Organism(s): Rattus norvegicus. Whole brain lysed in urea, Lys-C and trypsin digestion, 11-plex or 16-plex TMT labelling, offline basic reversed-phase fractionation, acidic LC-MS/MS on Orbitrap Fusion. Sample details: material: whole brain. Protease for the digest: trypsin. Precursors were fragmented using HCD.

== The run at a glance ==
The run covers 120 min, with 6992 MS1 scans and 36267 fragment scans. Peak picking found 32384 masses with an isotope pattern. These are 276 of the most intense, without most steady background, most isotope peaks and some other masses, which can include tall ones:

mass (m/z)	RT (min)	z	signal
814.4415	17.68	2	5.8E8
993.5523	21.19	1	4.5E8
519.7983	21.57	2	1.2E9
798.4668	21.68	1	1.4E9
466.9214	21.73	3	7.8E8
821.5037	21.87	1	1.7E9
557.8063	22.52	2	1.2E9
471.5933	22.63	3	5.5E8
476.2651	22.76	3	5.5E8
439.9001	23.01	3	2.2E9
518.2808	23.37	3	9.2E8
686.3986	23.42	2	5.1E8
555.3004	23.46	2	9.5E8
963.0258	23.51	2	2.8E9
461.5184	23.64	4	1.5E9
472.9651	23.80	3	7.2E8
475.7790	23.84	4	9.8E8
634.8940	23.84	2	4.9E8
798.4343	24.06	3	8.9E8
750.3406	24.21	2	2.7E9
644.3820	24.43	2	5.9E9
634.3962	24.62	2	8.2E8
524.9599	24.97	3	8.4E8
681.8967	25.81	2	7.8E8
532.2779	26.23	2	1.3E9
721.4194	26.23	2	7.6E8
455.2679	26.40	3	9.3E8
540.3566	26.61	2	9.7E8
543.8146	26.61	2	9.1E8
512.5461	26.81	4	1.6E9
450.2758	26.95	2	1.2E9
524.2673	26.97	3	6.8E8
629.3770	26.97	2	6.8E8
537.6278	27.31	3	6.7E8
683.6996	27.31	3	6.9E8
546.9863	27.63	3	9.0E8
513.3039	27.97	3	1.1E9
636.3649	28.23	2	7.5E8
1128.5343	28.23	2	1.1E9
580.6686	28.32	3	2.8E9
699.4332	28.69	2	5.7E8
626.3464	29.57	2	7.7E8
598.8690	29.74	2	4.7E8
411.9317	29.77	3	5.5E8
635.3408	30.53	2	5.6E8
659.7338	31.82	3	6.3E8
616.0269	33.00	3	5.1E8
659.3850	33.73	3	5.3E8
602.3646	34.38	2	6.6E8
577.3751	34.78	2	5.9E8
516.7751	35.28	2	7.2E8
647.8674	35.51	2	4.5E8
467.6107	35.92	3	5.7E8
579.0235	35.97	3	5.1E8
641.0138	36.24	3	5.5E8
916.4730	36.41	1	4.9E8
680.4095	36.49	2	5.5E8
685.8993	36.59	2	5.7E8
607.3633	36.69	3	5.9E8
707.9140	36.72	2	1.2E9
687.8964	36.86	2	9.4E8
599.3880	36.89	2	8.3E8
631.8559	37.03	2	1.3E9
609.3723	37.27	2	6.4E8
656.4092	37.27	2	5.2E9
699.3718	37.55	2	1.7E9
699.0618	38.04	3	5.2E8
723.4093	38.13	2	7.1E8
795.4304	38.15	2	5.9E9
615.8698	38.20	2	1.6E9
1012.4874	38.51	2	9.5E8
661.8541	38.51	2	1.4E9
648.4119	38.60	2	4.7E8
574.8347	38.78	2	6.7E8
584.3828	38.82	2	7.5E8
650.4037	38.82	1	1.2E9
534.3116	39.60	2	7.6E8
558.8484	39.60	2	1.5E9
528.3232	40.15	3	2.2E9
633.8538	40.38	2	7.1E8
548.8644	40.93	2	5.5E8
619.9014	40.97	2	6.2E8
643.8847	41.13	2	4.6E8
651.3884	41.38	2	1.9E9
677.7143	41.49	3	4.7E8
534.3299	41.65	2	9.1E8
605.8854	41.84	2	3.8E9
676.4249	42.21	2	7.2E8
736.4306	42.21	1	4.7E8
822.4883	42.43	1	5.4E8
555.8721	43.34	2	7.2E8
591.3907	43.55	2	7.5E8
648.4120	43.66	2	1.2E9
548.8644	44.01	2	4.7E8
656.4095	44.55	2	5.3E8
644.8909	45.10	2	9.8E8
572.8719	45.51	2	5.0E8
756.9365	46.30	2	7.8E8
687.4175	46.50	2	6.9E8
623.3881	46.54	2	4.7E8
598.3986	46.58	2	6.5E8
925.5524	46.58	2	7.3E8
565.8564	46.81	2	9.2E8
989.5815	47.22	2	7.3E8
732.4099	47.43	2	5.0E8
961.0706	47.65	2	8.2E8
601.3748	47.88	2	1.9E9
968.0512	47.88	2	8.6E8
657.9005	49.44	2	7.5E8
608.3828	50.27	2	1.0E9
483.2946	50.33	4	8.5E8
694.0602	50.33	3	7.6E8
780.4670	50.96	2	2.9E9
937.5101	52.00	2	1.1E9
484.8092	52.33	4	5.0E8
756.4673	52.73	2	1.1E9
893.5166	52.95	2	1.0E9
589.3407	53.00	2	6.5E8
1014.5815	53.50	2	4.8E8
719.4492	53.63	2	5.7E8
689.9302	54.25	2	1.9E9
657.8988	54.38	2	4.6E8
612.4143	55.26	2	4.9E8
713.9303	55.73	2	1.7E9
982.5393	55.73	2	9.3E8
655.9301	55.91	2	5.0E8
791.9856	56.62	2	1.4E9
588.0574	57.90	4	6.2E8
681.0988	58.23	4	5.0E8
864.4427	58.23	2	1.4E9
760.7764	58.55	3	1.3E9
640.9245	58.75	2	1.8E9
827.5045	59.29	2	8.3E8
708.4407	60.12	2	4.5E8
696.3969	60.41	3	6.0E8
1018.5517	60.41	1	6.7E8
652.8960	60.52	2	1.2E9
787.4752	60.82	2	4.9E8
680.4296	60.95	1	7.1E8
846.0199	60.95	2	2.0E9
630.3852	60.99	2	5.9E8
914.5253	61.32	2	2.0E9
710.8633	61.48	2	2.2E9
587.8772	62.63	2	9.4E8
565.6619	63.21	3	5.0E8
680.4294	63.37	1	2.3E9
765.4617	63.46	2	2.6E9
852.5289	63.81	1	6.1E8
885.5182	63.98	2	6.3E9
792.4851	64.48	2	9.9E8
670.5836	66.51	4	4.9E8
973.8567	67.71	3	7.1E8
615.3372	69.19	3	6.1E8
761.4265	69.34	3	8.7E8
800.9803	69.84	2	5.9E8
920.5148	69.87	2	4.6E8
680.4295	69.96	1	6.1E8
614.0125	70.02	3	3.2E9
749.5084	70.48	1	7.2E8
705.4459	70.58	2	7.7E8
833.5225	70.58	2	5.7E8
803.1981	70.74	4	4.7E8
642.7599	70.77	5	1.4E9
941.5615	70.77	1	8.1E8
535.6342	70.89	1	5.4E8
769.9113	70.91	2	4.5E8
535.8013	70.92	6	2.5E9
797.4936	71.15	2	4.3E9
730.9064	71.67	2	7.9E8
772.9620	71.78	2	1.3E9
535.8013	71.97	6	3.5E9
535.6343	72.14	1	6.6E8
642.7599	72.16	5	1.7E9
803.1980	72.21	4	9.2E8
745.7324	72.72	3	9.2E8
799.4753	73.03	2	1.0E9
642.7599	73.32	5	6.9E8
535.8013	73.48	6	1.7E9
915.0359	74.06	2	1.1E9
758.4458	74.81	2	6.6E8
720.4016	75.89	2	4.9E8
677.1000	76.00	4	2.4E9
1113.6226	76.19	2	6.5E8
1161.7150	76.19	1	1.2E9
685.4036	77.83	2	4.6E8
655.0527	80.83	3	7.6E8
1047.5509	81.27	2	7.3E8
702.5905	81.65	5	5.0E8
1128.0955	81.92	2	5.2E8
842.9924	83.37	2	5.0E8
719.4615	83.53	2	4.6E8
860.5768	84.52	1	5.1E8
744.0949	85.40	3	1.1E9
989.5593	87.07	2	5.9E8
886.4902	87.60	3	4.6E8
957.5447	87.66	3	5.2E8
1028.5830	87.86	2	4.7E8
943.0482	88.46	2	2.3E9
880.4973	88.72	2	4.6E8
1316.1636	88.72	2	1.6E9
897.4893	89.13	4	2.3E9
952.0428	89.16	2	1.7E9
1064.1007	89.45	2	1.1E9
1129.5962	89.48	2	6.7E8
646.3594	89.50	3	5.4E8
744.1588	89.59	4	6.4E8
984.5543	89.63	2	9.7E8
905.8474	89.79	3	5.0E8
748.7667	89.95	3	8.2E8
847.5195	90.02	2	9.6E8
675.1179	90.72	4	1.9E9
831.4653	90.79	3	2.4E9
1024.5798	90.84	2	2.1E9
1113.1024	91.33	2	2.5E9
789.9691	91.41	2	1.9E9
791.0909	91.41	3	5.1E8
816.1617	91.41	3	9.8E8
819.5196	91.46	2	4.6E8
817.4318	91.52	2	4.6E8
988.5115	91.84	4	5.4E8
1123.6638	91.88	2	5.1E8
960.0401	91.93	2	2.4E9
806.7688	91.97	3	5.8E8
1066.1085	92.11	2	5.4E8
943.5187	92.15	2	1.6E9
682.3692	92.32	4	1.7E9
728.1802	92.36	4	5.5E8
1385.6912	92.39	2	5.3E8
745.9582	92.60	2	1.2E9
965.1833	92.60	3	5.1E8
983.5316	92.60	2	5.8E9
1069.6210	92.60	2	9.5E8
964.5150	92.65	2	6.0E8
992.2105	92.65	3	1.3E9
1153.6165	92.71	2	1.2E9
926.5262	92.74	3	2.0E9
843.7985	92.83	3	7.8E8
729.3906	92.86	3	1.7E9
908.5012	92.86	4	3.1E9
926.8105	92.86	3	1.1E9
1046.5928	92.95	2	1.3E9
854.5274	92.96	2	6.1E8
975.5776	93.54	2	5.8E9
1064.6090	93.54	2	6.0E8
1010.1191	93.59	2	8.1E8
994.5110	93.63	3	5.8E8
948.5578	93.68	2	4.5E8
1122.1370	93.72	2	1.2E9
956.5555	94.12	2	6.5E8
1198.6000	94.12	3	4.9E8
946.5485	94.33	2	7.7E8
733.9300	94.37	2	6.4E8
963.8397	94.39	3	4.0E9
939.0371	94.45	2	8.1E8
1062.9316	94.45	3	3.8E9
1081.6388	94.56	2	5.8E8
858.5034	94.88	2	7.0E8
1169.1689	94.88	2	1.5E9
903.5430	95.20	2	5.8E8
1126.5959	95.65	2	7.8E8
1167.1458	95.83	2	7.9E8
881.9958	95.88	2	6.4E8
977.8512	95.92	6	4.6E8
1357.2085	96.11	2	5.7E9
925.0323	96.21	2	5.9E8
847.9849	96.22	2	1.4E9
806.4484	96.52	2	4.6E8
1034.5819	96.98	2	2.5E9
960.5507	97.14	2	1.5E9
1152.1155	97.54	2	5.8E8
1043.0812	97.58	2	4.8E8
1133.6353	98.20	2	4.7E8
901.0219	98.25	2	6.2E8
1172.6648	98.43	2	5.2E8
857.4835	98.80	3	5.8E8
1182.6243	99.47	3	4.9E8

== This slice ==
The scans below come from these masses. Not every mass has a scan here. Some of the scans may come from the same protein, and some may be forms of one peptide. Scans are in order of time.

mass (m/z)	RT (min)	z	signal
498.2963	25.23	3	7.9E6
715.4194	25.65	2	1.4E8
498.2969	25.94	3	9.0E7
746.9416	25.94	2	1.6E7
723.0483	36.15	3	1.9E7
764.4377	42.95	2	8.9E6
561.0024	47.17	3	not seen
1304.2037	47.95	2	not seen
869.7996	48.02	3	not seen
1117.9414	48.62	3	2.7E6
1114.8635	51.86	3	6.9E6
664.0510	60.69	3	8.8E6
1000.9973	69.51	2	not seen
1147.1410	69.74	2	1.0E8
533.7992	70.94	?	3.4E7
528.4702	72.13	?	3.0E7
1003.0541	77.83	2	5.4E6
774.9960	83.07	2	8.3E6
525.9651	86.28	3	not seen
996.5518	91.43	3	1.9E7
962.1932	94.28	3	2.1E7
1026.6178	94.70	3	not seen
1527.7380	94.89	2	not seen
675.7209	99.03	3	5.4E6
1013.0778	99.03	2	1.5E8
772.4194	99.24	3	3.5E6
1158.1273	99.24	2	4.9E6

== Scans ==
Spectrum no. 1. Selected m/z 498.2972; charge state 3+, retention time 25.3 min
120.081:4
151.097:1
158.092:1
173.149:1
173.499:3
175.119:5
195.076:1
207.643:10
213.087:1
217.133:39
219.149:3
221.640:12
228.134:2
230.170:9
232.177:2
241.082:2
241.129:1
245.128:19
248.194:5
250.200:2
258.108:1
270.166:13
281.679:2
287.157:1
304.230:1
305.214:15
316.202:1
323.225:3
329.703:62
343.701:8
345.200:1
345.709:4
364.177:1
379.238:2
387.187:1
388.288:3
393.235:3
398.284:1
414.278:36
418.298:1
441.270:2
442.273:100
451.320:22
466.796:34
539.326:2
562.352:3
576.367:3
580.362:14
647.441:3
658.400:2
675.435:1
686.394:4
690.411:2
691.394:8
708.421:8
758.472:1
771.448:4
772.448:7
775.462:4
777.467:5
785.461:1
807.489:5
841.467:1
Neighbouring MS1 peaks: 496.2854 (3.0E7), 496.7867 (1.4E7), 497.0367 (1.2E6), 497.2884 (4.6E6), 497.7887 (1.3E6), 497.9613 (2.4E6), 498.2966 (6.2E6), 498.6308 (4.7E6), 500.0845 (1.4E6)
Candidate peptides:
- (tmtpro)-HPFVQEK(tmtpro) | almost certain, 99%
Assignments:
120.081	F immonium
217.133	internal PF-CO
221.640	b1++
228.134	internal VQ
245.128	internal PF
258.108	internal QE
270.166	b2++
281.679	y2-H2O++
305.214	tag ion
343.701	b3++
345.709	y3-H2O++
393.235	b4++
414.278	a1
442.273	b1
451.320	y1
539.326	b2
562.352	y2-H2O
580.362	y2
658.400	a3
686.394	b3
690.411	y3-H2O
691.394	y3-NH3
708.421	y3
785.461	b4
807.489	y4

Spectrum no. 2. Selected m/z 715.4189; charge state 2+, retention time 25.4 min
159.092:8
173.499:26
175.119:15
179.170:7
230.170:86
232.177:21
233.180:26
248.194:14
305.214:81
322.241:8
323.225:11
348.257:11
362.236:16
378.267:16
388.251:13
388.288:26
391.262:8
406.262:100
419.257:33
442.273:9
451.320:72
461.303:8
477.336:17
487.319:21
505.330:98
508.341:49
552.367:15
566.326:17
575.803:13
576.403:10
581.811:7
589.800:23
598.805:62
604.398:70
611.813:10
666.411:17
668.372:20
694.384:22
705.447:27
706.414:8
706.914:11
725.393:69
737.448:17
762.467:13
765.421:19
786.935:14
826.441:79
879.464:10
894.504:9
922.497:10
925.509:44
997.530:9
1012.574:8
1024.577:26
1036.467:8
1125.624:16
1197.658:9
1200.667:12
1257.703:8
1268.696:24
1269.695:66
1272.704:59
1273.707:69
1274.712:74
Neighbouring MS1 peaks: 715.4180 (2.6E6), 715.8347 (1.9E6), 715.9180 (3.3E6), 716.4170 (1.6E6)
Candidate peptides:
- (tmtpro)-TVVTGC(cam)GK(tmtpro) | almost certain, 99%
Assignments:
305.214	tag ion
378.267	a1
406.262	b1
451.320	y1
477.336	a2
487.319	b2-H2O
505.330	b2
508.341	y2
576.403	a3
604.398	b3
668.372	y3
705.447	b4
706.414	precursor-H2O++
706.914	precursor-NH3++
725.393	y4
762.467	b5
826.441	y5
894.504	a6
922.497	b6
925.509	y6
1024.577	y7
Probable co-eluting peptide: (tmtpro)-NFQANTK(tmtpro), charge 2, m/z 715.91; its peaks: y2 552.367, b2 566.326, y3 666.411, b3 694.384, y4 737.448, b4 765.421, b5 879.464, y6 1012.574

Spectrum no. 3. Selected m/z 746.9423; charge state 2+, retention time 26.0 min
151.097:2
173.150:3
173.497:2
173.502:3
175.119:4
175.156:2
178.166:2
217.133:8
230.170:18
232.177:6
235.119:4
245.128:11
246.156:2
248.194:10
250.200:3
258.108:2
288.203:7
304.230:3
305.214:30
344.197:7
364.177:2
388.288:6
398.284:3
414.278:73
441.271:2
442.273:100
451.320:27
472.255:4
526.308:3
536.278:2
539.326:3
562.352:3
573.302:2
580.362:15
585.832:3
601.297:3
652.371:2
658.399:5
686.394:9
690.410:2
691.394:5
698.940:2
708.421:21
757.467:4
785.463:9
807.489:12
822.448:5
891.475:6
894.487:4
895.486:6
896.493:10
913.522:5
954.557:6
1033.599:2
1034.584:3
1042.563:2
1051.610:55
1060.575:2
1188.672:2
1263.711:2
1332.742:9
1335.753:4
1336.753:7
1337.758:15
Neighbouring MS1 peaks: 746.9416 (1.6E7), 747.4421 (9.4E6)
Same neutral mass as scan 1, at another charge. Shared peaks include scan 1's b1, b2, b3, b4, y1, y2, y3 and y4.
Candidate peptides:
- (tmtpro)-HPFVQEK(tmtpro) | almost certain, 99%
Assignments:
217.133	internal PF-CO
245.128	internal PF
258.108	internal QE
305.214	tag ion
344.197	internal PFV
414.278	a1
442.273	b1
451.320	y1
472.255	internal PFVQ
526.308	y6++
539.326	b2
562.352	y2-H2O
580.362	y2
601.297	internal PFVQE
658.399	a3
686.394	b3
690.410	y3-H2O
691.394	y3-NH3
708.421	y3
757.467	a4
785.463	b4
807.489	y4
896.493	b5-NH3
913.522	b5
954.557	y5
1033.599	y6-H2O
1034.584	y6-NH3
1042.563	b6
1051.610	y6

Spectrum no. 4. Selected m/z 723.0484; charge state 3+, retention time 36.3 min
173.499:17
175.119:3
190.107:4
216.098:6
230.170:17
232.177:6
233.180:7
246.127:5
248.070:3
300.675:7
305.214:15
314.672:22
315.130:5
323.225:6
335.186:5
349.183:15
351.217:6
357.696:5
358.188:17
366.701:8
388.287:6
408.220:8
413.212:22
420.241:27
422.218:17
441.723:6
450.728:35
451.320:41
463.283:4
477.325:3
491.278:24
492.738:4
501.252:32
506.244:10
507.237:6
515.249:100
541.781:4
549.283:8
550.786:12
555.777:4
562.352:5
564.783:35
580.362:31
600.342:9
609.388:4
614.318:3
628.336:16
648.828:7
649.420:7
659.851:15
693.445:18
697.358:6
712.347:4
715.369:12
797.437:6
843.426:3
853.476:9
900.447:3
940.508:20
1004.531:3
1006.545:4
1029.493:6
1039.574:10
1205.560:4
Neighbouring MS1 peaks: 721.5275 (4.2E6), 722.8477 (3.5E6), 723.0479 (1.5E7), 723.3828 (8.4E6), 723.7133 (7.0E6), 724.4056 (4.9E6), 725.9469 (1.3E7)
Candidate peptides:
- (tmtpro)-DAHSQGEVVSC(cam)LEK(tmtpro) | almost certain, 99%
Assignments:
216.098	internal SQ
248.070	internal SC(cam)
305.214	tag ion
314.672	b3++
315.130	internal QGE
349.183	b4-H2O++
358.188	b4++
413.212	b5-H2O++
420.241	b1
422.218	b5++
441.723	b6-H2O++
450.728	b6++
451.320	y1
463.283	a2
491.278	b2
506.244	b7-H2O++
515.249	b7++
555.777	b8-H2O++
562.352	y2-H2O
564.783	b8++
580.362	y2
600.342	a3
614.318	b9++
628.336	b3
648.828	b10-H2O++
693.445	y3
697.358	b4-H2O
715.369	b4
843.426	b5
853.476	y4
900.447	b6
940.508	y5
1029.493	b7
1039.574	y6

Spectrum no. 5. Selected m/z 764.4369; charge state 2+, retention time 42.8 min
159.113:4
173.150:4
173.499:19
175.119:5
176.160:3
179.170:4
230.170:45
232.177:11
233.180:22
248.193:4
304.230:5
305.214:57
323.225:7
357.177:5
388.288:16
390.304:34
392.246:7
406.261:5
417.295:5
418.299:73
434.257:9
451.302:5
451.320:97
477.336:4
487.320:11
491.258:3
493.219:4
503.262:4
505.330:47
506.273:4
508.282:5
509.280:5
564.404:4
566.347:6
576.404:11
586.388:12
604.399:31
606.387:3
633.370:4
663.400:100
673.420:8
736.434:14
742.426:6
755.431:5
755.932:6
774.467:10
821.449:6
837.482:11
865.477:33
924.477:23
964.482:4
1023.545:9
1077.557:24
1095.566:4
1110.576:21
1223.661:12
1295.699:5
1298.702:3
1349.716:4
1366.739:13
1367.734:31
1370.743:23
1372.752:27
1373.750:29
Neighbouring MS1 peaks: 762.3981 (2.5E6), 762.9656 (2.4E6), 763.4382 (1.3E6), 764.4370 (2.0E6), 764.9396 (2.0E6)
Candidate peptides:
- (tmtpro)-LSVC(cam)TPDK(tmtpro) | almost certain, 98%
Assignments:
305.214	tag ion
390.304	a1
418.299	b1
451.320	y1
477.336	a2
487.320	b2-H2O
505.330	b2
566.347	y2
576.404	a3
586.388	b3-H2O
604.399	b3
663.400	y3
755.431	precursor-H2O++
755.932	precursor-NH3++
837.482	a5
865.477	b5
924.477	y5
1023.545	y6
1077.557	b7
1110.576	y7

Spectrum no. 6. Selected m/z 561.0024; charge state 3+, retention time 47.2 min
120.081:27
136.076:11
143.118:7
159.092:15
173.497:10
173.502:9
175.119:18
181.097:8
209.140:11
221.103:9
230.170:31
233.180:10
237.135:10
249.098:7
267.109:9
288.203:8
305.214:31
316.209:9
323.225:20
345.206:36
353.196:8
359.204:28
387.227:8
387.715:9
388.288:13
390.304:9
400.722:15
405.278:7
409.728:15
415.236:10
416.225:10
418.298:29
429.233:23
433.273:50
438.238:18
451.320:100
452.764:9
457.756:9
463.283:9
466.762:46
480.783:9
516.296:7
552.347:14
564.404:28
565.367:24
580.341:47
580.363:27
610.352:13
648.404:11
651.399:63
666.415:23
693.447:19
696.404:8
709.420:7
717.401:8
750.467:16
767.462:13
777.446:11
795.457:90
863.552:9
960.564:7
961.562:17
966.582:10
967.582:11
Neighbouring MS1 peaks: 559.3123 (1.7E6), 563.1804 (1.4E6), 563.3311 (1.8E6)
Candidate peptides:
- (tmtpro)-QFHTGIEIK(tmtpro) | almost certain, 98%
Assignments:
120.081	F immonium
305.214	tag ion
359.204	b3++
400.722	b4-H2O++
405.278	a1
409.728	b4++
429.233	b5-H2O++
433.273	b1
438.238	b5++
451.320	y1
552.347	a2
564.404	y2
580.341	b2
693.447	y3
717.401	b3
863.552	y5

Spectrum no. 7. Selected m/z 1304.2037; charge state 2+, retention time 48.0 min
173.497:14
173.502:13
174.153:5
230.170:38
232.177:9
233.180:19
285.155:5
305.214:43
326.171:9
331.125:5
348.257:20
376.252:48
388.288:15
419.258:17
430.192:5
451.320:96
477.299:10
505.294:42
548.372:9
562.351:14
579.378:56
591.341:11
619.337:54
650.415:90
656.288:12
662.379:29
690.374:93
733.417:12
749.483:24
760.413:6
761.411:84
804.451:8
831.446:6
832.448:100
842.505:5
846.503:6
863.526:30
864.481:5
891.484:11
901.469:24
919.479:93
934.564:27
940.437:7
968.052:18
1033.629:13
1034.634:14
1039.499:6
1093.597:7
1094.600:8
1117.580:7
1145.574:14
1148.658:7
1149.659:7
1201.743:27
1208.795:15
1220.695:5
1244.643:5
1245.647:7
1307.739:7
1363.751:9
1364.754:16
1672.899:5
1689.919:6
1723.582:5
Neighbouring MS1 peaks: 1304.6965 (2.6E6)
Candidate peptides:
- (tmtpro)-AENAAASPEVGSADVANVAQK(tmtpro) | highly likely, 90%
Assignments:
285.155	internal VAN
305.214	tag ion
326.171	internal PEV
331.125	internal GSAD
348.257	a1
376.252	b1
451.320	y1
477.299	a2
505.294	b2
562.351	y2-NH3
579.378	y2
591.341	a3
619.337	b3
650.415	y3
662.379	a4
690.374	b4
733.417	a5
749.483	y4
761.411	b5
804.451	a6
832.448	b6
846.503	y5-NH3
863.526	y5
891.484	a7
901.469	b7-H2O
919.479	b7
934.564	y6
1033.629	y7
1034.634	y7 isotope
1117.580	a9
1145.574	b9
1148.658	y8
1149.659	y8 isotope
1244.643	b10
1245.647	b10 isotope
1363.751	y11

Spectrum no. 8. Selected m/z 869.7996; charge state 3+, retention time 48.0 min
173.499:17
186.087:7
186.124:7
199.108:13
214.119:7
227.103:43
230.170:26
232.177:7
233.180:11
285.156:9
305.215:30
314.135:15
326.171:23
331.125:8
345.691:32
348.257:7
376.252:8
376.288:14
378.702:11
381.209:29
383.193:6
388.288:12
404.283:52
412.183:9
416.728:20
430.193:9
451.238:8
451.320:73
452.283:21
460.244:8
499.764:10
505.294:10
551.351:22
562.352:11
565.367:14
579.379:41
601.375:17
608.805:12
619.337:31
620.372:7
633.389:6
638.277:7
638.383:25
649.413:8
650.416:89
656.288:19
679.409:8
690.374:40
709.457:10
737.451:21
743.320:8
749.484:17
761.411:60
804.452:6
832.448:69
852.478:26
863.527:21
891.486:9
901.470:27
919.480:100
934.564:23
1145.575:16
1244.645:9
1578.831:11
Same neutral mass as scan 7, at another charge and at about the same time. Shared peaks include that scan's b9, b10, y1, y2, y3, y4, y5 and y6.
Candidate peptides:
- (tmtpro)-AENAAASPEVGSADVANVAQK(tmtpro) | almost certain, 99%
Assignments:
186.087	internal NA
186.124	internal NV-CO
199.108	internal PE-CO
214.119	internal NV
227.103	internal PE
285.156	internal VAN
305.215	tag ion
314.135	internal SPE
326.171	internal PEV
331.125	internal GSAD
348.257	a1
376.252	b1
383.193	internal PEVG
451.320	y1
505.294	b2
562.352	y2-NH3
579.379	y2
619.337	b3
633.389	y3-NH3
650.416	y3
690.374	b4
749.484	y4
761.411	b5
804.452	a6
832.448	b6
863.527	y5
891.486	a7
901.470	b7-H2O
919.480	b7
934.564	y6
1145.575	b9
1244.645	b10

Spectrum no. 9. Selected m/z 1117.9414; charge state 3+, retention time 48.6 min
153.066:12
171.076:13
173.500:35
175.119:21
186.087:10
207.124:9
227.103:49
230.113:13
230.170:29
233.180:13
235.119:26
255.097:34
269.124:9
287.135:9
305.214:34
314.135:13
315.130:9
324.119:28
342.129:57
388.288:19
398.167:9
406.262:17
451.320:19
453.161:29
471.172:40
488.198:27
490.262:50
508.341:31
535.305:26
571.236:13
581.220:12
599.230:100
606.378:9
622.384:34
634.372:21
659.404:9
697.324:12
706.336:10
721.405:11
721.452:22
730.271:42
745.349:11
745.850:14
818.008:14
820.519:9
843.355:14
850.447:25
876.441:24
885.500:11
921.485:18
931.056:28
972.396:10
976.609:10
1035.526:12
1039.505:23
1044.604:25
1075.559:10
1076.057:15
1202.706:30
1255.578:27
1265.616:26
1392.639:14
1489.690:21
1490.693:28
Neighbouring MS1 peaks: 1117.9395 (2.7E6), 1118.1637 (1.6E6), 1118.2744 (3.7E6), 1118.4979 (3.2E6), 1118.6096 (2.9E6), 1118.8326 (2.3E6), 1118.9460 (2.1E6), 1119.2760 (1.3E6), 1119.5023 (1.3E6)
Candidate peptides:
- (tmtpro)-TEVSEANTEPEPEK(tmtpro)PEGVVVNGK(tmtpro) | almost certain, 99%
Assignments:
269.124	internal ANT-H2O
287.135	internal ANT
305.214	tag ion
315.130	internal EAN
406.262	b1
451.320	y1
508.341	y2
535.305	b2
606.378	a3
622.384	y3
634.372	b3
659.404	internal PEK(tmtpro)
721.405	b4
721.452	y4
818.008	y10++
820.519	y5
850.447	b5
885.500	internal PEPEK(tmtpro)
921.485	b6
931.056	y12++
976.609	y7
1035.526	b7
1075.559	b14++
1076.057	b14++ isotope
1202.706	y9
1265.616	b9

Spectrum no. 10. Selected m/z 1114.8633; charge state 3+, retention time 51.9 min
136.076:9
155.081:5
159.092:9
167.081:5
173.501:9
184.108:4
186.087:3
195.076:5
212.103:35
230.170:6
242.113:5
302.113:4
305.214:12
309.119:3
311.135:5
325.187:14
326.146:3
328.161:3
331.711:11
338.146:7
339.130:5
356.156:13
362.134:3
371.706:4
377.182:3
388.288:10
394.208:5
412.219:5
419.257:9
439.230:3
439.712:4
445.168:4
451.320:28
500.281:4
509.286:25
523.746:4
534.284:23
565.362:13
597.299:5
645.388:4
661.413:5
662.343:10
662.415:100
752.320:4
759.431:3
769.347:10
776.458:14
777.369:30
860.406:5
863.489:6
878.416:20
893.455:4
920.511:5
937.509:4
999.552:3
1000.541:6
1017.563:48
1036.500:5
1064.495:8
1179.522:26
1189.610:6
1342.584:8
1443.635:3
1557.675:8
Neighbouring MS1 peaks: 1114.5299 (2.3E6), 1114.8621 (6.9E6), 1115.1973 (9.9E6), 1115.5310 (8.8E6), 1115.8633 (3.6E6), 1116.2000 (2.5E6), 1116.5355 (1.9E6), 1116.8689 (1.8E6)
Candidate peptides:
- (tmtpro)-NDQDTWDYTNPNLSGQGDPGSNPNK(tmtpro) | almost certain, 99%
Assignments:
136.076	Y immonium
155.081	internal PG
159.092	W immonium
184.108	internal NP-CO
186.087	internal GQ
212.103	internal NP
242.113	internal PGS
302.113	internal WD
305.214	tag ion
325.187	internal PNL
326.146	internal NPN
331.711	y3++
356.156	internal PGSN
412.219	internal PNLS
419.257	b1
439.230	internal NPNL
451.320	y1
500.281	y7-H2O++
509.286	y7++
534.284	b2
565.362	y2
597.299	internal PNLSGQ
645.388	y3-NH3
662.343	b3
662.415	y3
759.431	y4-NH3
776.458	y4
777.369	b4
860.406	b5-H2O
863.489	y5
878.416	b5
893.455	y15++
920.511	y6
999.552	y7-H2O
1000.541	y7-NH3
1017.563	y7
1036.500	a6
1064.495	b6
1179.522	b7
1189.610	y9
1342.584	b8
1443.635	b9
1557.675	b10

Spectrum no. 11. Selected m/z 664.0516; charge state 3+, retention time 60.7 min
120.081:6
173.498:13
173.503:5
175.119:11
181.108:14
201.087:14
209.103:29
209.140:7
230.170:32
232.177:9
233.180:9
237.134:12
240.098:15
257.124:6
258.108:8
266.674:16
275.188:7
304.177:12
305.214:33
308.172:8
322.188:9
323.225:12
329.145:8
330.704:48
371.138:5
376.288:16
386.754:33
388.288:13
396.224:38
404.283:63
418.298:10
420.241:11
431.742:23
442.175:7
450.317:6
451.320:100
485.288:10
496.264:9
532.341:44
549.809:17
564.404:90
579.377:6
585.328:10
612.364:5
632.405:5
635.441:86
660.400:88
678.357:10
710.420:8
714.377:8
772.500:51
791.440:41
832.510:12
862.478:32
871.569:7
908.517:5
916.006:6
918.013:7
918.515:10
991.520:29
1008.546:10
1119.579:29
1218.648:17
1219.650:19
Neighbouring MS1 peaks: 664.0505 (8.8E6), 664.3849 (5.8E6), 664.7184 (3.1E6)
Candidate peptides:
- (tmtpro)-VQQMAEQVHALK(tmtpro) | almost certain, 99%
Assignments:
181.108	internal HA-CO
201.087	internal AE
209.103	internal HA
209.140	internal VH-CO
237.134	internal VH
240.098	internal EQ-H2O
257.124	internal QQ
258.108	internal EQ
305.214	tag ion
308.172	internal VHA
322.188	internal HAL
329.145	internal AEQ
376.288	a1
386.754	y4++
404.283	b1
451.320	y1
532.341	b2
564.404	y2
632.405	a3
635.441	y3
660.400	b3
678.357	b9++
772.500	y4
791.440	b4
862.478	b5
871.569	y5
991.520	b6
1119.579	b7
1218.648	b8
1219.650	b8 isotope

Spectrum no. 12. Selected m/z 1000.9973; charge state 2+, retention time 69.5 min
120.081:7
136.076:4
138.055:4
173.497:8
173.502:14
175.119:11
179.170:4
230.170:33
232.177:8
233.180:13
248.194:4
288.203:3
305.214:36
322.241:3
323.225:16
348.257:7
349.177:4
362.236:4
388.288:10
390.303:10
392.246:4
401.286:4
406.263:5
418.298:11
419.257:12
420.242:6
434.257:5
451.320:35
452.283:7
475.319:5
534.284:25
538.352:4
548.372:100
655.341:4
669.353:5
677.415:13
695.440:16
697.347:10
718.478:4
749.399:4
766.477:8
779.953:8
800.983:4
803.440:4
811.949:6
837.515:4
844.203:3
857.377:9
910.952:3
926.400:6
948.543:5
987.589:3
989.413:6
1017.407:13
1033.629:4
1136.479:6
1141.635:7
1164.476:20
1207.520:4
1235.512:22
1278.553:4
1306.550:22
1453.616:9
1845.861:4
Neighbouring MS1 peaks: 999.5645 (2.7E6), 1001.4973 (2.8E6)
Candidate peptides:
- (tmtpro)-NDYC(cam)C(cam)FAAFPK(tmtpro) | almost certain, 99%
Assignments:
120.081	F immonium
136.076	Y immonium
305.214	tag ion
419.257	b1
451.320	y1
534.284	b2
548.372	y2
669.353	a3
695.440	y3
697.347	b3
766.477	y4
837.515	y5
857.377	b4
989.413	a5
1017.407	b5
1136.479	a6
1164.476	b6
1207.520	a7
1235.512	b7
1278.553	a8
1306.550	b8
1453.616	b9

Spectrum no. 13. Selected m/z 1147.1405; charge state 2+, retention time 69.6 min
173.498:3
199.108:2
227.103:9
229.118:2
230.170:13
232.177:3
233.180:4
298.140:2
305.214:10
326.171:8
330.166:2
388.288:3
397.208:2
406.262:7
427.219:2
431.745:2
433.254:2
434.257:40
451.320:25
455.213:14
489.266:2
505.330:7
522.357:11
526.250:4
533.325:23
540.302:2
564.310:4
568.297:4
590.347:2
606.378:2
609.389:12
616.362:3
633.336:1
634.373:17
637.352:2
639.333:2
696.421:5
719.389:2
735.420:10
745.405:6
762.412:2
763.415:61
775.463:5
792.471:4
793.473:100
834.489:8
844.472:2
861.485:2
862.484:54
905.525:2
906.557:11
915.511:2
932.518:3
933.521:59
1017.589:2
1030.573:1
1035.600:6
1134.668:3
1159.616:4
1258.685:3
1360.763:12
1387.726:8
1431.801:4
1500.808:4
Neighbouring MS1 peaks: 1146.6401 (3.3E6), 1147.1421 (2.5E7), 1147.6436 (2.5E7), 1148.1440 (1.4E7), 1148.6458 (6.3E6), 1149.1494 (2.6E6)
Candidate peptides:
- (tmtpro)-EVTEVAPEVEIPSSAK(tmtpro) | almost certain, 99%
Assignments:
199.108	internal PE-CO
227.103	internal PE
229.118	internal EV
298.140	internal APE
305.214	tag ion
326.171	internal PEV
330.166	internal VTE
397.208	internal EVAP
406.262	a1
427.219	internal EIPS
434.257	b1
451.320	y1
455.213	internal PEVE
505.330	a2
522.357	y2
533.325	b2
568.297	internal PEVEI
606.378	a3
609.389	y3
616.362	b3-H2O
634.373	b3
696.421	y4
735.420	a4
745.405	b4-H2O
763.415	b4
775.463	y5-H2O
793.473	y5
834.489	a5
844.472	b5-H2O
862.484	b5
905.525	a6
906.557	y6
915.511	b6-H2O
933.521	b6
1017.589	y7-H2O
1030.573	b7
1035.600	y7
1134.668	y8
1159.616	b8
1258.685	b9
1360.763	y10
1387.726	b10
1431.801	y11
1500.808	b11

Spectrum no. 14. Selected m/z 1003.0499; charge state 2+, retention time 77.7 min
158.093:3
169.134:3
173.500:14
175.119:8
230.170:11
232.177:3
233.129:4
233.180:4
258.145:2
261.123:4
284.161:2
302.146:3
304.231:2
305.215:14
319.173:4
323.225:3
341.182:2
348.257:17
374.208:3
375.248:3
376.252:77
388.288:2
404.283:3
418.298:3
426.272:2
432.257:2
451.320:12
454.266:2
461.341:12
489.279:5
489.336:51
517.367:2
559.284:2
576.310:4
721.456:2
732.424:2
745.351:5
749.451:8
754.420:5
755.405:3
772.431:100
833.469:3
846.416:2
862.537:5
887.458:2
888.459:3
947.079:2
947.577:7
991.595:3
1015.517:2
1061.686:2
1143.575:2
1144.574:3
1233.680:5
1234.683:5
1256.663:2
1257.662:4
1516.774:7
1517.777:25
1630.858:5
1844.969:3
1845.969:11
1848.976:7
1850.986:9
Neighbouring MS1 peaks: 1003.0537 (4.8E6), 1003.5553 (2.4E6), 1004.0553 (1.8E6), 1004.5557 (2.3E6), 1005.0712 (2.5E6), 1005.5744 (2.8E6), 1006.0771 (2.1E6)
Candidate peptides:
- (tmtpro)-ALPYLQQDPVSGLSGR | almost certain, 99%
Assignments:
158.093	y1-NH3
175.119	y1
233.129	internal PY-CO
258.145	internal SGL
261.123	internal PY
284.161	internal PVS
302.146	y3-NH3
305.215	tag ion
319.173	y3
341.182	internal PVSG
348.257	a1
374.208	internal LPY
376.252	b1
432.257	y4
454.266	internal PVSGL
461.341	a2
489.279	y5
489.336	b2
559.284	y6-NH3
576.310	y6
721.456	a4
745.351	internal PYLQQD
749.451	b4
754.420	y8-H2O
755.405	y8-NH3
772.431	y8
862.537	b5
887.458	y9
1015.517	y10
1143.575	y11
1144.574	y11 isotope
1233.680	b8
1234.683	b8 isotope
1256.663	y12
1516.774	y14

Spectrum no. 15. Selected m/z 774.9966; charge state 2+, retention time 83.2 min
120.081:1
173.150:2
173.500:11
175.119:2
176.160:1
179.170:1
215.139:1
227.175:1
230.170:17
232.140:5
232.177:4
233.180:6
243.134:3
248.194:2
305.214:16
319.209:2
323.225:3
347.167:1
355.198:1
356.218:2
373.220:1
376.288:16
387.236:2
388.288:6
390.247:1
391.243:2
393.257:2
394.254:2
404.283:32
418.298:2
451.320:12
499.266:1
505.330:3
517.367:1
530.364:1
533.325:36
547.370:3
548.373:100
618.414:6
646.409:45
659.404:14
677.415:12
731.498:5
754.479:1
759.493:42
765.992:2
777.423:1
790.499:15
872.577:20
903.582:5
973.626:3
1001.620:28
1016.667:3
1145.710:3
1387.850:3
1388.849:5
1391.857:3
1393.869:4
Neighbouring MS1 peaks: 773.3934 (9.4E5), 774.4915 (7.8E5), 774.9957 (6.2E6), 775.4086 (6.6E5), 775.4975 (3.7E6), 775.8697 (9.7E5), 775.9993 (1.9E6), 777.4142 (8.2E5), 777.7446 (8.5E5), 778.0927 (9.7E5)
Candidate peptides:
- (tmtpro)-VELILEPK(tmtpro) | almost certain, 99%
Assignments:
215.139	internal EL-CO
227.175	internal LI
243.134	internal EL
305.214	tag ion
356.218	internal ELI
376.288	a1
387.236	y4-NH3++
404.283	b1
451.320	y1
505.330	a2
530.364	y2-H2O
533.325	b2
548.373	y2
618.414	a3
646.409	b3
659.404	y3-H2O
677.415	y3
731.498	a4
759.493	b4
765.992	precursor-H2O++
790.499	y4
872.577	b5
903.582	y5
973.626	a6
1001.620	b6
1016.667	y6
1145.710	y7

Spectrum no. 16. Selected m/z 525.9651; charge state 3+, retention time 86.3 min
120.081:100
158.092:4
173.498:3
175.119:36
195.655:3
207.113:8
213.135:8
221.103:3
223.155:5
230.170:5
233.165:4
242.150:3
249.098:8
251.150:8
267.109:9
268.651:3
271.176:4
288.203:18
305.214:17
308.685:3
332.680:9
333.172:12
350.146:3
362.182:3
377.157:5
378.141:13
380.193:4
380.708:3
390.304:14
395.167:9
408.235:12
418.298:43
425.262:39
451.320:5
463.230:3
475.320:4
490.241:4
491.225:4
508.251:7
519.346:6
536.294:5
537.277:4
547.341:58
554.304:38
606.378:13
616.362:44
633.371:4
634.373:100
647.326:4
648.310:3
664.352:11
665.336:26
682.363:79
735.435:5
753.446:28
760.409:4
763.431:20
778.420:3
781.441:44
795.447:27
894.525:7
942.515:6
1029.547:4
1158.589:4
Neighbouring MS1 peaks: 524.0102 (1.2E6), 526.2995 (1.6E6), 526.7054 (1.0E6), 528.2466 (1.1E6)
Candidate peptides:
- (tmtpro)-LESFIQEHLR | almost certain, 99%
Assignments:
120.081	F immonium
158.092	y1-NH3
175.119	y1
213.135	y3++
223.155	internal HL-CO
242.150	internal IQ
249.098	internal EH-H2O
251.150	internal HL
267.109	internal EH
268.651	y4-H2O++
271.176	y2-NH3
288.203	y2
305.214	tag ion
332.680	y5-H2O++
333.172	y5-NH3++
362.182	internal EHL-H2O
377.157	internal QEH-H2O
380.193	internal EHL
390.304	a1
395.167	internal QEH
408.235	y3-NH3
418.298	b1
425.262	y3
508.251	internal IQEH
519.346	a2
536.294	y4-H2O
537.277	y4-NH3
547.341	b2
554.304	y4
606.378	a3
616.362	b3-H2O
634.373	b3
664.352	y5-H2O
665.336	y5-NH3
682.363	y5
753.446	a4
763.431	b4-H2O
778.420	y6-NH3
781.441	b4
795.447	y6
894.525	b5
942.515	y7
1029.547	y8
1158.589	y9

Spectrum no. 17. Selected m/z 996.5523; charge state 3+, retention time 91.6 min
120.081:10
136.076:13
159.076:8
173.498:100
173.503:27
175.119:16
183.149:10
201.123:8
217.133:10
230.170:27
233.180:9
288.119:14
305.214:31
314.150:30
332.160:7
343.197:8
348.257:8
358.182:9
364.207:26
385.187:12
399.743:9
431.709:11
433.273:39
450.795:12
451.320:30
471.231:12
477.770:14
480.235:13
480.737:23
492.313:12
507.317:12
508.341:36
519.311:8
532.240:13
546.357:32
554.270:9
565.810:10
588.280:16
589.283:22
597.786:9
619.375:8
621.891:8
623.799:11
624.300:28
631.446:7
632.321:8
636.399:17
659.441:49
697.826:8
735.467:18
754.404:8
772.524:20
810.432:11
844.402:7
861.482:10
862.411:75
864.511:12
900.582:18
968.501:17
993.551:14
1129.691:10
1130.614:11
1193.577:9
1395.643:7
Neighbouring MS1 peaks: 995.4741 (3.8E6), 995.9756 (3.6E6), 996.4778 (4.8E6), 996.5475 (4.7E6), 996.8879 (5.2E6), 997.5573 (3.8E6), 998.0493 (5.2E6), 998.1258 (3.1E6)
Candidate peptides:
- (tmtpro)-QLLLQTQLMDQLQHEEVQGK(tmtpro) | almost certain, 99%
Assignments:
305.214	tag ion
343.197	internal LQT
433.273	b1
451.320	y1
508.341	y2
546.357	b2
565.810	y7++
619.375	y3-NH3
631.446	a3
636.399	y3
659.441	b3
735.467	y4
772.524	b4
864.511	y5
900.582	b5
993.551	y6
1129.691	b7
1130.614	y7

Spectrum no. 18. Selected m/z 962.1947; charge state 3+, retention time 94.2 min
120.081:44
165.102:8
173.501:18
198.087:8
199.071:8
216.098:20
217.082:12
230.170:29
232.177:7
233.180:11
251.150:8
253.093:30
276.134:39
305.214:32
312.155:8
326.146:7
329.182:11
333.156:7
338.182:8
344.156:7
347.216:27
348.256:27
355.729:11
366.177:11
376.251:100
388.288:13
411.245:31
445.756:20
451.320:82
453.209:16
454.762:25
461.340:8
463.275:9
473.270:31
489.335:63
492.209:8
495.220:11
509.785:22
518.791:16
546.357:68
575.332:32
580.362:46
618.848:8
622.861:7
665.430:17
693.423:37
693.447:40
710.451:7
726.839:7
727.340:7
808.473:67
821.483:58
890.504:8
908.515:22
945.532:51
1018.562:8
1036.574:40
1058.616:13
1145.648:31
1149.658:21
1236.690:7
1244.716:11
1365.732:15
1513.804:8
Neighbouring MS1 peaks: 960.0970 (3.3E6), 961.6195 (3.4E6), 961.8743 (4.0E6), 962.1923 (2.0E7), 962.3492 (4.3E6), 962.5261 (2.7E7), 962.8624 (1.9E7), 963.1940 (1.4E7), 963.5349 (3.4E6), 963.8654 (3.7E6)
Candidate peptides:
- (tmtpro)-AIGFQSQLSEFQVSLHDLEK(tmtpro) | almost certain, 99%
Assignments:
120.081	F immonium
198.087	internal QS-H2O
199.071	internal SE-H2O
216.098	internal QS
217.082	internal SE
251.150	internal LH
253.093	internal HD
276.134	internal FQ
305.214	tag ion
326.146	internal QSQ-H2O
329.182	internal SQL
333.156	internal GFQ
338.182	internal SLH
344.156	internal QSQ
348.256	a1
366.177	internal LHD
376.251	b1
451.320	y1
453.209	internal SLHD
461.340	a2
473.270	y5++
489.335	b2
492.209	internal SEFQ
495.220	internal HDLE
546.357	b3
580.362	y2
622.861	y8++
665.430	a4
693.423	b4
693.447	y3
808.473	y4
821.483	b5
890.504	b6-H2O
908.515	b6
945.532	y5
1018.562	b7-H2O
1036.574	b7
1058.616	y6
1145.648	y7
1149.658	b8
1236.690	b9
1244.716	y8
1365.732	b10

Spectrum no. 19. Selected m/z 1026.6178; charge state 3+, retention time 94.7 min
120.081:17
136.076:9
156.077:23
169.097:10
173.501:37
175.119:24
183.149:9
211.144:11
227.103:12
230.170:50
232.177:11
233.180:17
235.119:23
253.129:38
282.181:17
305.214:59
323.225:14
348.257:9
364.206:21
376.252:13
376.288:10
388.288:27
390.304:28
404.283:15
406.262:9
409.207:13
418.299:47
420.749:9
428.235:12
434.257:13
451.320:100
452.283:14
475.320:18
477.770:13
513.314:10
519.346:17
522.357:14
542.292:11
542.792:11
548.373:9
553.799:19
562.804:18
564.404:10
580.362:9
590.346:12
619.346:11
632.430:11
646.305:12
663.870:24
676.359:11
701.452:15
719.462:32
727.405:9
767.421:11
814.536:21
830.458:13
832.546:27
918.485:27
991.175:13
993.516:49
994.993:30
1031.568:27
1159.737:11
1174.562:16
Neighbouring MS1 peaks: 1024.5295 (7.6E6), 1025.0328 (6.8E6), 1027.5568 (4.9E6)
Candidate peptides:
- (tmtpro)-ITLSLPGVLGLQGVK(tmtpro)PESNDK(tmtpro) | highly likely, 90%
Assignments:
305.214	tag ion
390.304	a1
418.299	b1
451.320	y1
519.346	b2
632.430	b3
701.452	b4-H2O
719.462	b4
767.421	y4
814.536	b5-H2O
832.546	b5
993.516	y6

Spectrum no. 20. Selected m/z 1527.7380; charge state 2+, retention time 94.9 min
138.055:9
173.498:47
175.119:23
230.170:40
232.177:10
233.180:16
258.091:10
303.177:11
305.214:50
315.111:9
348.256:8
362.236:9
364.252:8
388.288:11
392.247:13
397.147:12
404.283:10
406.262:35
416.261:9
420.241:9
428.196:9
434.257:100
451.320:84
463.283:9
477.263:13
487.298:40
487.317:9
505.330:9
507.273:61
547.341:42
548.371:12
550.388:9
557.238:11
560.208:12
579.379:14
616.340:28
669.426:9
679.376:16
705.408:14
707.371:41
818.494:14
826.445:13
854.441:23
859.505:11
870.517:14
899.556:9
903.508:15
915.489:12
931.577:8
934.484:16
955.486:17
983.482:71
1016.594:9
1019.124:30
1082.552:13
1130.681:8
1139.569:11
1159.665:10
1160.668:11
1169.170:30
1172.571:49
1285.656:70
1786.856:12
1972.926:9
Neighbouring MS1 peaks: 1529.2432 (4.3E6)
Candidate peptides:
- (tmtpro)-ELC(cam)FEVGEGESLDLPC(cam)GLEEAIQR | almost certain, 99%
Assignments:
175.119	y1
258.091	internal PC(cam)
303.177	y2
305.214	tag ion
315.111	internal PC(cam)G
406.262	a1
416.261	y3
428.196	internal LPC(cam)G
434.257	b1
487.298	y4
547.341	b2
557.238	internal PC(cam)GLE
616.340	y5
679.376	a3
707.371	b3
826.445	a4
854.441	b4
915.489	y8
955.486	a5
983.482	b5
1082.552	b6
1139.569	b7
1172.571	y10
1285.656	y11
1786.856	y16
1972.926	y18

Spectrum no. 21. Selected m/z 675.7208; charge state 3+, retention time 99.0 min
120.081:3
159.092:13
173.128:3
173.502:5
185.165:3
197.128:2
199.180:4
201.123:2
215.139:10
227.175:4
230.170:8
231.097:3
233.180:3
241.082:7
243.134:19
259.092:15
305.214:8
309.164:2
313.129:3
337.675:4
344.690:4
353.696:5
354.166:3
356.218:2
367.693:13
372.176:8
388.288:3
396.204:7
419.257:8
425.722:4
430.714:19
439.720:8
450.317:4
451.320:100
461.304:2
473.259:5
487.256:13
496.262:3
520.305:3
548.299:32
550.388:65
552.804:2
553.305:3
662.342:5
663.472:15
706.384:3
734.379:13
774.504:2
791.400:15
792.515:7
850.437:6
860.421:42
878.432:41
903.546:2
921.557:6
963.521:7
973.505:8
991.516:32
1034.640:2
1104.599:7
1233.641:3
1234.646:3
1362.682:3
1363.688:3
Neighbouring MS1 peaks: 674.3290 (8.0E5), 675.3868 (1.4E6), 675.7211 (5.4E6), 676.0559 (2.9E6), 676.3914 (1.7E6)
Candidate peptides:
- (tmtpro)-NEWGSLLEELVK(tmtpro) | almost certain, 99%
Assignments:
159.092	W immonium
173.128	internal SL-CO
199.180	internal LL-CO
201.123	internal SL
215.139	internal LE-CO
227.175	internal LL
231.097	internal EE-CO
241.082	internal EE-H2O
243.134	internal LE
259.092	internal EE
305.214	tag ion
354.166	internal LEE-H2O
356.218	internal LLE
372.176	internal LEE
419.257	b1
451.320	y1
520.305	a2
548.299	b2
550.388	y2
663.472	y3
706.384	a3
734.379	b3
774.504	y4-H2O
791.400	b4
792.515	y4
850.437	a5
860.421	b5-H2O
878.432	b5
903.546	y5-H2O
921.557	y5
963.521	a6
973.505	b6-H2O
991.516	b6
1034.640	y6
1104.599	b7
1233.641	b8
1234.646	b8 isotope
1362.682	b9
1363.688	b9 isotope

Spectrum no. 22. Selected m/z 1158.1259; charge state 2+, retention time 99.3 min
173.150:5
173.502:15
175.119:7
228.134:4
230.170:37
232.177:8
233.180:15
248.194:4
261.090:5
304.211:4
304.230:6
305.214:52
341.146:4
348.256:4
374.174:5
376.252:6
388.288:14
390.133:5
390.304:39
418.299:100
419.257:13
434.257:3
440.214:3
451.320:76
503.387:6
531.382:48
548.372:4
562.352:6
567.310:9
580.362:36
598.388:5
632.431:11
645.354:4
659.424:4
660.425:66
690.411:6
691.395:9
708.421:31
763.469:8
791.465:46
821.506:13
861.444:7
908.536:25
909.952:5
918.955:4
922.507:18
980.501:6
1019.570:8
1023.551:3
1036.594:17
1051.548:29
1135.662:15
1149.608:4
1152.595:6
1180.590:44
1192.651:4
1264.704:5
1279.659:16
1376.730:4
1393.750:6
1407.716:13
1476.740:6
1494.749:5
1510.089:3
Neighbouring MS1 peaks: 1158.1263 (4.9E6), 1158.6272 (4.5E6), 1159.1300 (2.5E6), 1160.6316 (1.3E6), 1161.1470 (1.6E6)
Candidate peptides:
- (tmtpro)-LLEMMEEVQSLQEK(tmtpro) | almost certain, 99%
Assignments:
228.134	internal VQ
261.090	internal EM
305.214	tag ion
374.174	internal LEM
390.133	internal MEE
390.304	a1
418.299	b1
451.320	y1
503.387	a2
531.382	b2
562.352	y2-H2O
580.362	y2
632.431	a3
660.425	b3
690.411	y3-H2O
691.395	y3-NH3
708.421	y3
763.469	a4
791.465	b4
821.506	y4
908.536	y5
922.507	b5
1019.570	y6-NH3
1023.551	a6
1036.594	y6
1051.548	b6
1135.662	y7
1149.608	precursor-NH3++
1152.595	a7
1180.590	b7
1264.704	y8
1279.659	b8
1376.730	y9-NH3
1393.750	y9
1407.716	b9
1476.740	b10-H2O
1494.749	b10

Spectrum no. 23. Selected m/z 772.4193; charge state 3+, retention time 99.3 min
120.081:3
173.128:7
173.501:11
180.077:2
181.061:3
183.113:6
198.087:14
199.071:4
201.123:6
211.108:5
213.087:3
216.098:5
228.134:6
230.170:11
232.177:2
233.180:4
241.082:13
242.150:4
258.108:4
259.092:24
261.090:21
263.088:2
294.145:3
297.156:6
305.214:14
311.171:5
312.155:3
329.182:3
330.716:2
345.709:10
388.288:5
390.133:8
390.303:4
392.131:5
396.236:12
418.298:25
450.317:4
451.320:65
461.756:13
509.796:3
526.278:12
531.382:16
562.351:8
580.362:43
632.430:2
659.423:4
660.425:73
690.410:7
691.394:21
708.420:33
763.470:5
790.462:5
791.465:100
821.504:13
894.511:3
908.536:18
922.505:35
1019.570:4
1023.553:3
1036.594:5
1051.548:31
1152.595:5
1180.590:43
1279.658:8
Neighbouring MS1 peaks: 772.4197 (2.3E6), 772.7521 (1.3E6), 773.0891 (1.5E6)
Same neutral mass as scan 22, at another charge and at about the same time. Shared peaks include scan 22's b7, b8, y1, y2, y3, y4, y5 and y6.
Candidate peptides:
- (tmtpro)-LLEMMEEVQSLQEK(tmtpro) | almost certain, 99%
Assignments:
173.128	internal SL-CO
183.113	internal SL-H2O
198.087	internal QS-H2O
201.123	internal SL
216.098	internal QS
228.134	internal VQ
241.082	internal EE-H2O
242.150	internal LQ
258.108	internal QE
259.092	internal EE
261.090	internal EM
263.088	internal MM
305.214	tag ion
311.171	internal QSL-H2O
329.182	internal QSL
345.709	y3-H2O++
390.133	internal MEE
390.303	a1
392.131	internal EMM
418.298	b1
451.320	y1
509.796	y6-H2O++
531.382	b2
562.351	y2-H2O
580.362	y2
632.430	a3
660.425	b3
690.410	y3-H2O
691.394	y3-NH3
708.420	y3
763.470	a4
791.465	b4
821.504	y4
894.511	a5
908.536	y5
922.505	b5
1019.570	y6-NH3
1023.553	a6
1036.594	y6
1051.548	b6
1152.595	a7
1180.590	b7
1279.658	b8

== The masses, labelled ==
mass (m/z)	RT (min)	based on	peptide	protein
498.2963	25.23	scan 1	(tmtpro)-HPFVQEK(tmtpro)	Add2
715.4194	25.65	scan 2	(tmtpro)-TVVTGC(cam)GK(tmtpro)	Cd151
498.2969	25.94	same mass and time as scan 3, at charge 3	(tmtpro)-HPFVQEK(tmtpro)	Add2
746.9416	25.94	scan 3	(tmtpro)-HPFVQEK(tmtpro)	Add2
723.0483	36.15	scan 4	(tmtpro)-DAHSQGEVVSC(cam)LEK(tmtpro)	Glg1
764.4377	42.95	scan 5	(tmtpro)-LSVC(cam)TPDK(tmtpro)	Dis3l2
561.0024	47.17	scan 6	(tmtpro)-QFHTGIEIK(tmtpro)	Ago2
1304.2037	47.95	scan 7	(tmtpro)-AENAAASPEVGSADVANVAQK(tmtpro)	Washc2
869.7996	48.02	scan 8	(tmtpro)-AENAAASPEVGSADVANVAQK(tmtpro)	Washc2
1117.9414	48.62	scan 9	(tmtpro)-TEVSEANTEPEPEK(tmtpro)PEGVVVNGK(tmtpro)	Add2
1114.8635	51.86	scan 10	(tmtpro)-NDQDTWDYTNPNLSGQGDPGSNPNK(tmtpro)	Hnrnpl
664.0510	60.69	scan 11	(tmtpro)-VQQMAEQVHALK(tmtpro)	Golga2
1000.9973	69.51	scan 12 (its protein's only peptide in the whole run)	(tmtpro)-NDYC(cam)C(cam)FAAFPK(tmtpro)	Chl1 (rests on one peptide)
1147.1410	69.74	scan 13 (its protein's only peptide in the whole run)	(tmtpro)-EVTEVAPEVEIPSSAK(tmtpro)	Map2 (rests on one peptide)
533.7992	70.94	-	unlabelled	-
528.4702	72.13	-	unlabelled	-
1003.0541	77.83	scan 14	(tmtpro)-ALPYLQQDPVSGLSGR	Cacna1e
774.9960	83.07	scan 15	(tmtpro)-VELILEPK(tmtpro)	Washc2
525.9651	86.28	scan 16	(tmtpro)-LESFIQEHLR	Cd151
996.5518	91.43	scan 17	(tmtpro)-QLLLQTQLMDQLQHEEVQGK(tmtpro)	Golga2
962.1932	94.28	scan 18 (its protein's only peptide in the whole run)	(tmtpro)-AIGFQSQLSEFQVSLHDLEK(tmtpro)	Exog (rests on one peptide)
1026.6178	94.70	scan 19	(tmtpro)-ITLSLPGVLGLQGVK(tmtpro)PESNDK(tmtpro)	Dis3l2
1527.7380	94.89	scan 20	(tmtpro)-ELC(cam)FEVGEGESLDLPC(cam)GLEEAIQR	Fkbp4
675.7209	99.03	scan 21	(tmtpro)-NEWGSLLEELVK(tmtpro)	Pfkl
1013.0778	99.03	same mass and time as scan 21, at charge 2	(tmtpro)-NEWGSLLEELVK(tmtpro)	Pfkl
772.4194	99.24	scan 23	(tmtpro)-LLEMMEEVQSLQEK(tmtpro)	Mtmr12
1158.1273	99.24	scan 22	(tmtpro)-LLEMMEEVQSLQEK(tmtpro)	Mtmr12

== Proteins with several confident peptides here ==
- Scans 1, 3 and 9: 2 peptides of Beta-adducin (Add2, Q05764). These scans cover residues 385-391 and 629-651 of its 725 residues.
- Scans 2 and 16: 2 peptides of CD151 antigen (Cd151, Q9QZA6). These scans cover residues 187-194 and 212-221 of its 253 residues.
- Scans 5 and 19: 2 peptides of DIS3-like exonuclease 2 (Dis3l2, A0A0G2K6W6). These scans cover residues 125-145 and 205-212 of its 890 residues.
- Scans 7, 8 and 15: 2 peptides of WASH complex subunit 2 (Washc2, Q80X08). These scans cover residues 168-175 and 738-758 of its 1328 residues.
- Scans 11 and 17: 2 peptides of Golgin subfamily A member 2 (Golga2, Q62839). These scans cover residues 411-422 and 646-665 of its 998 residues.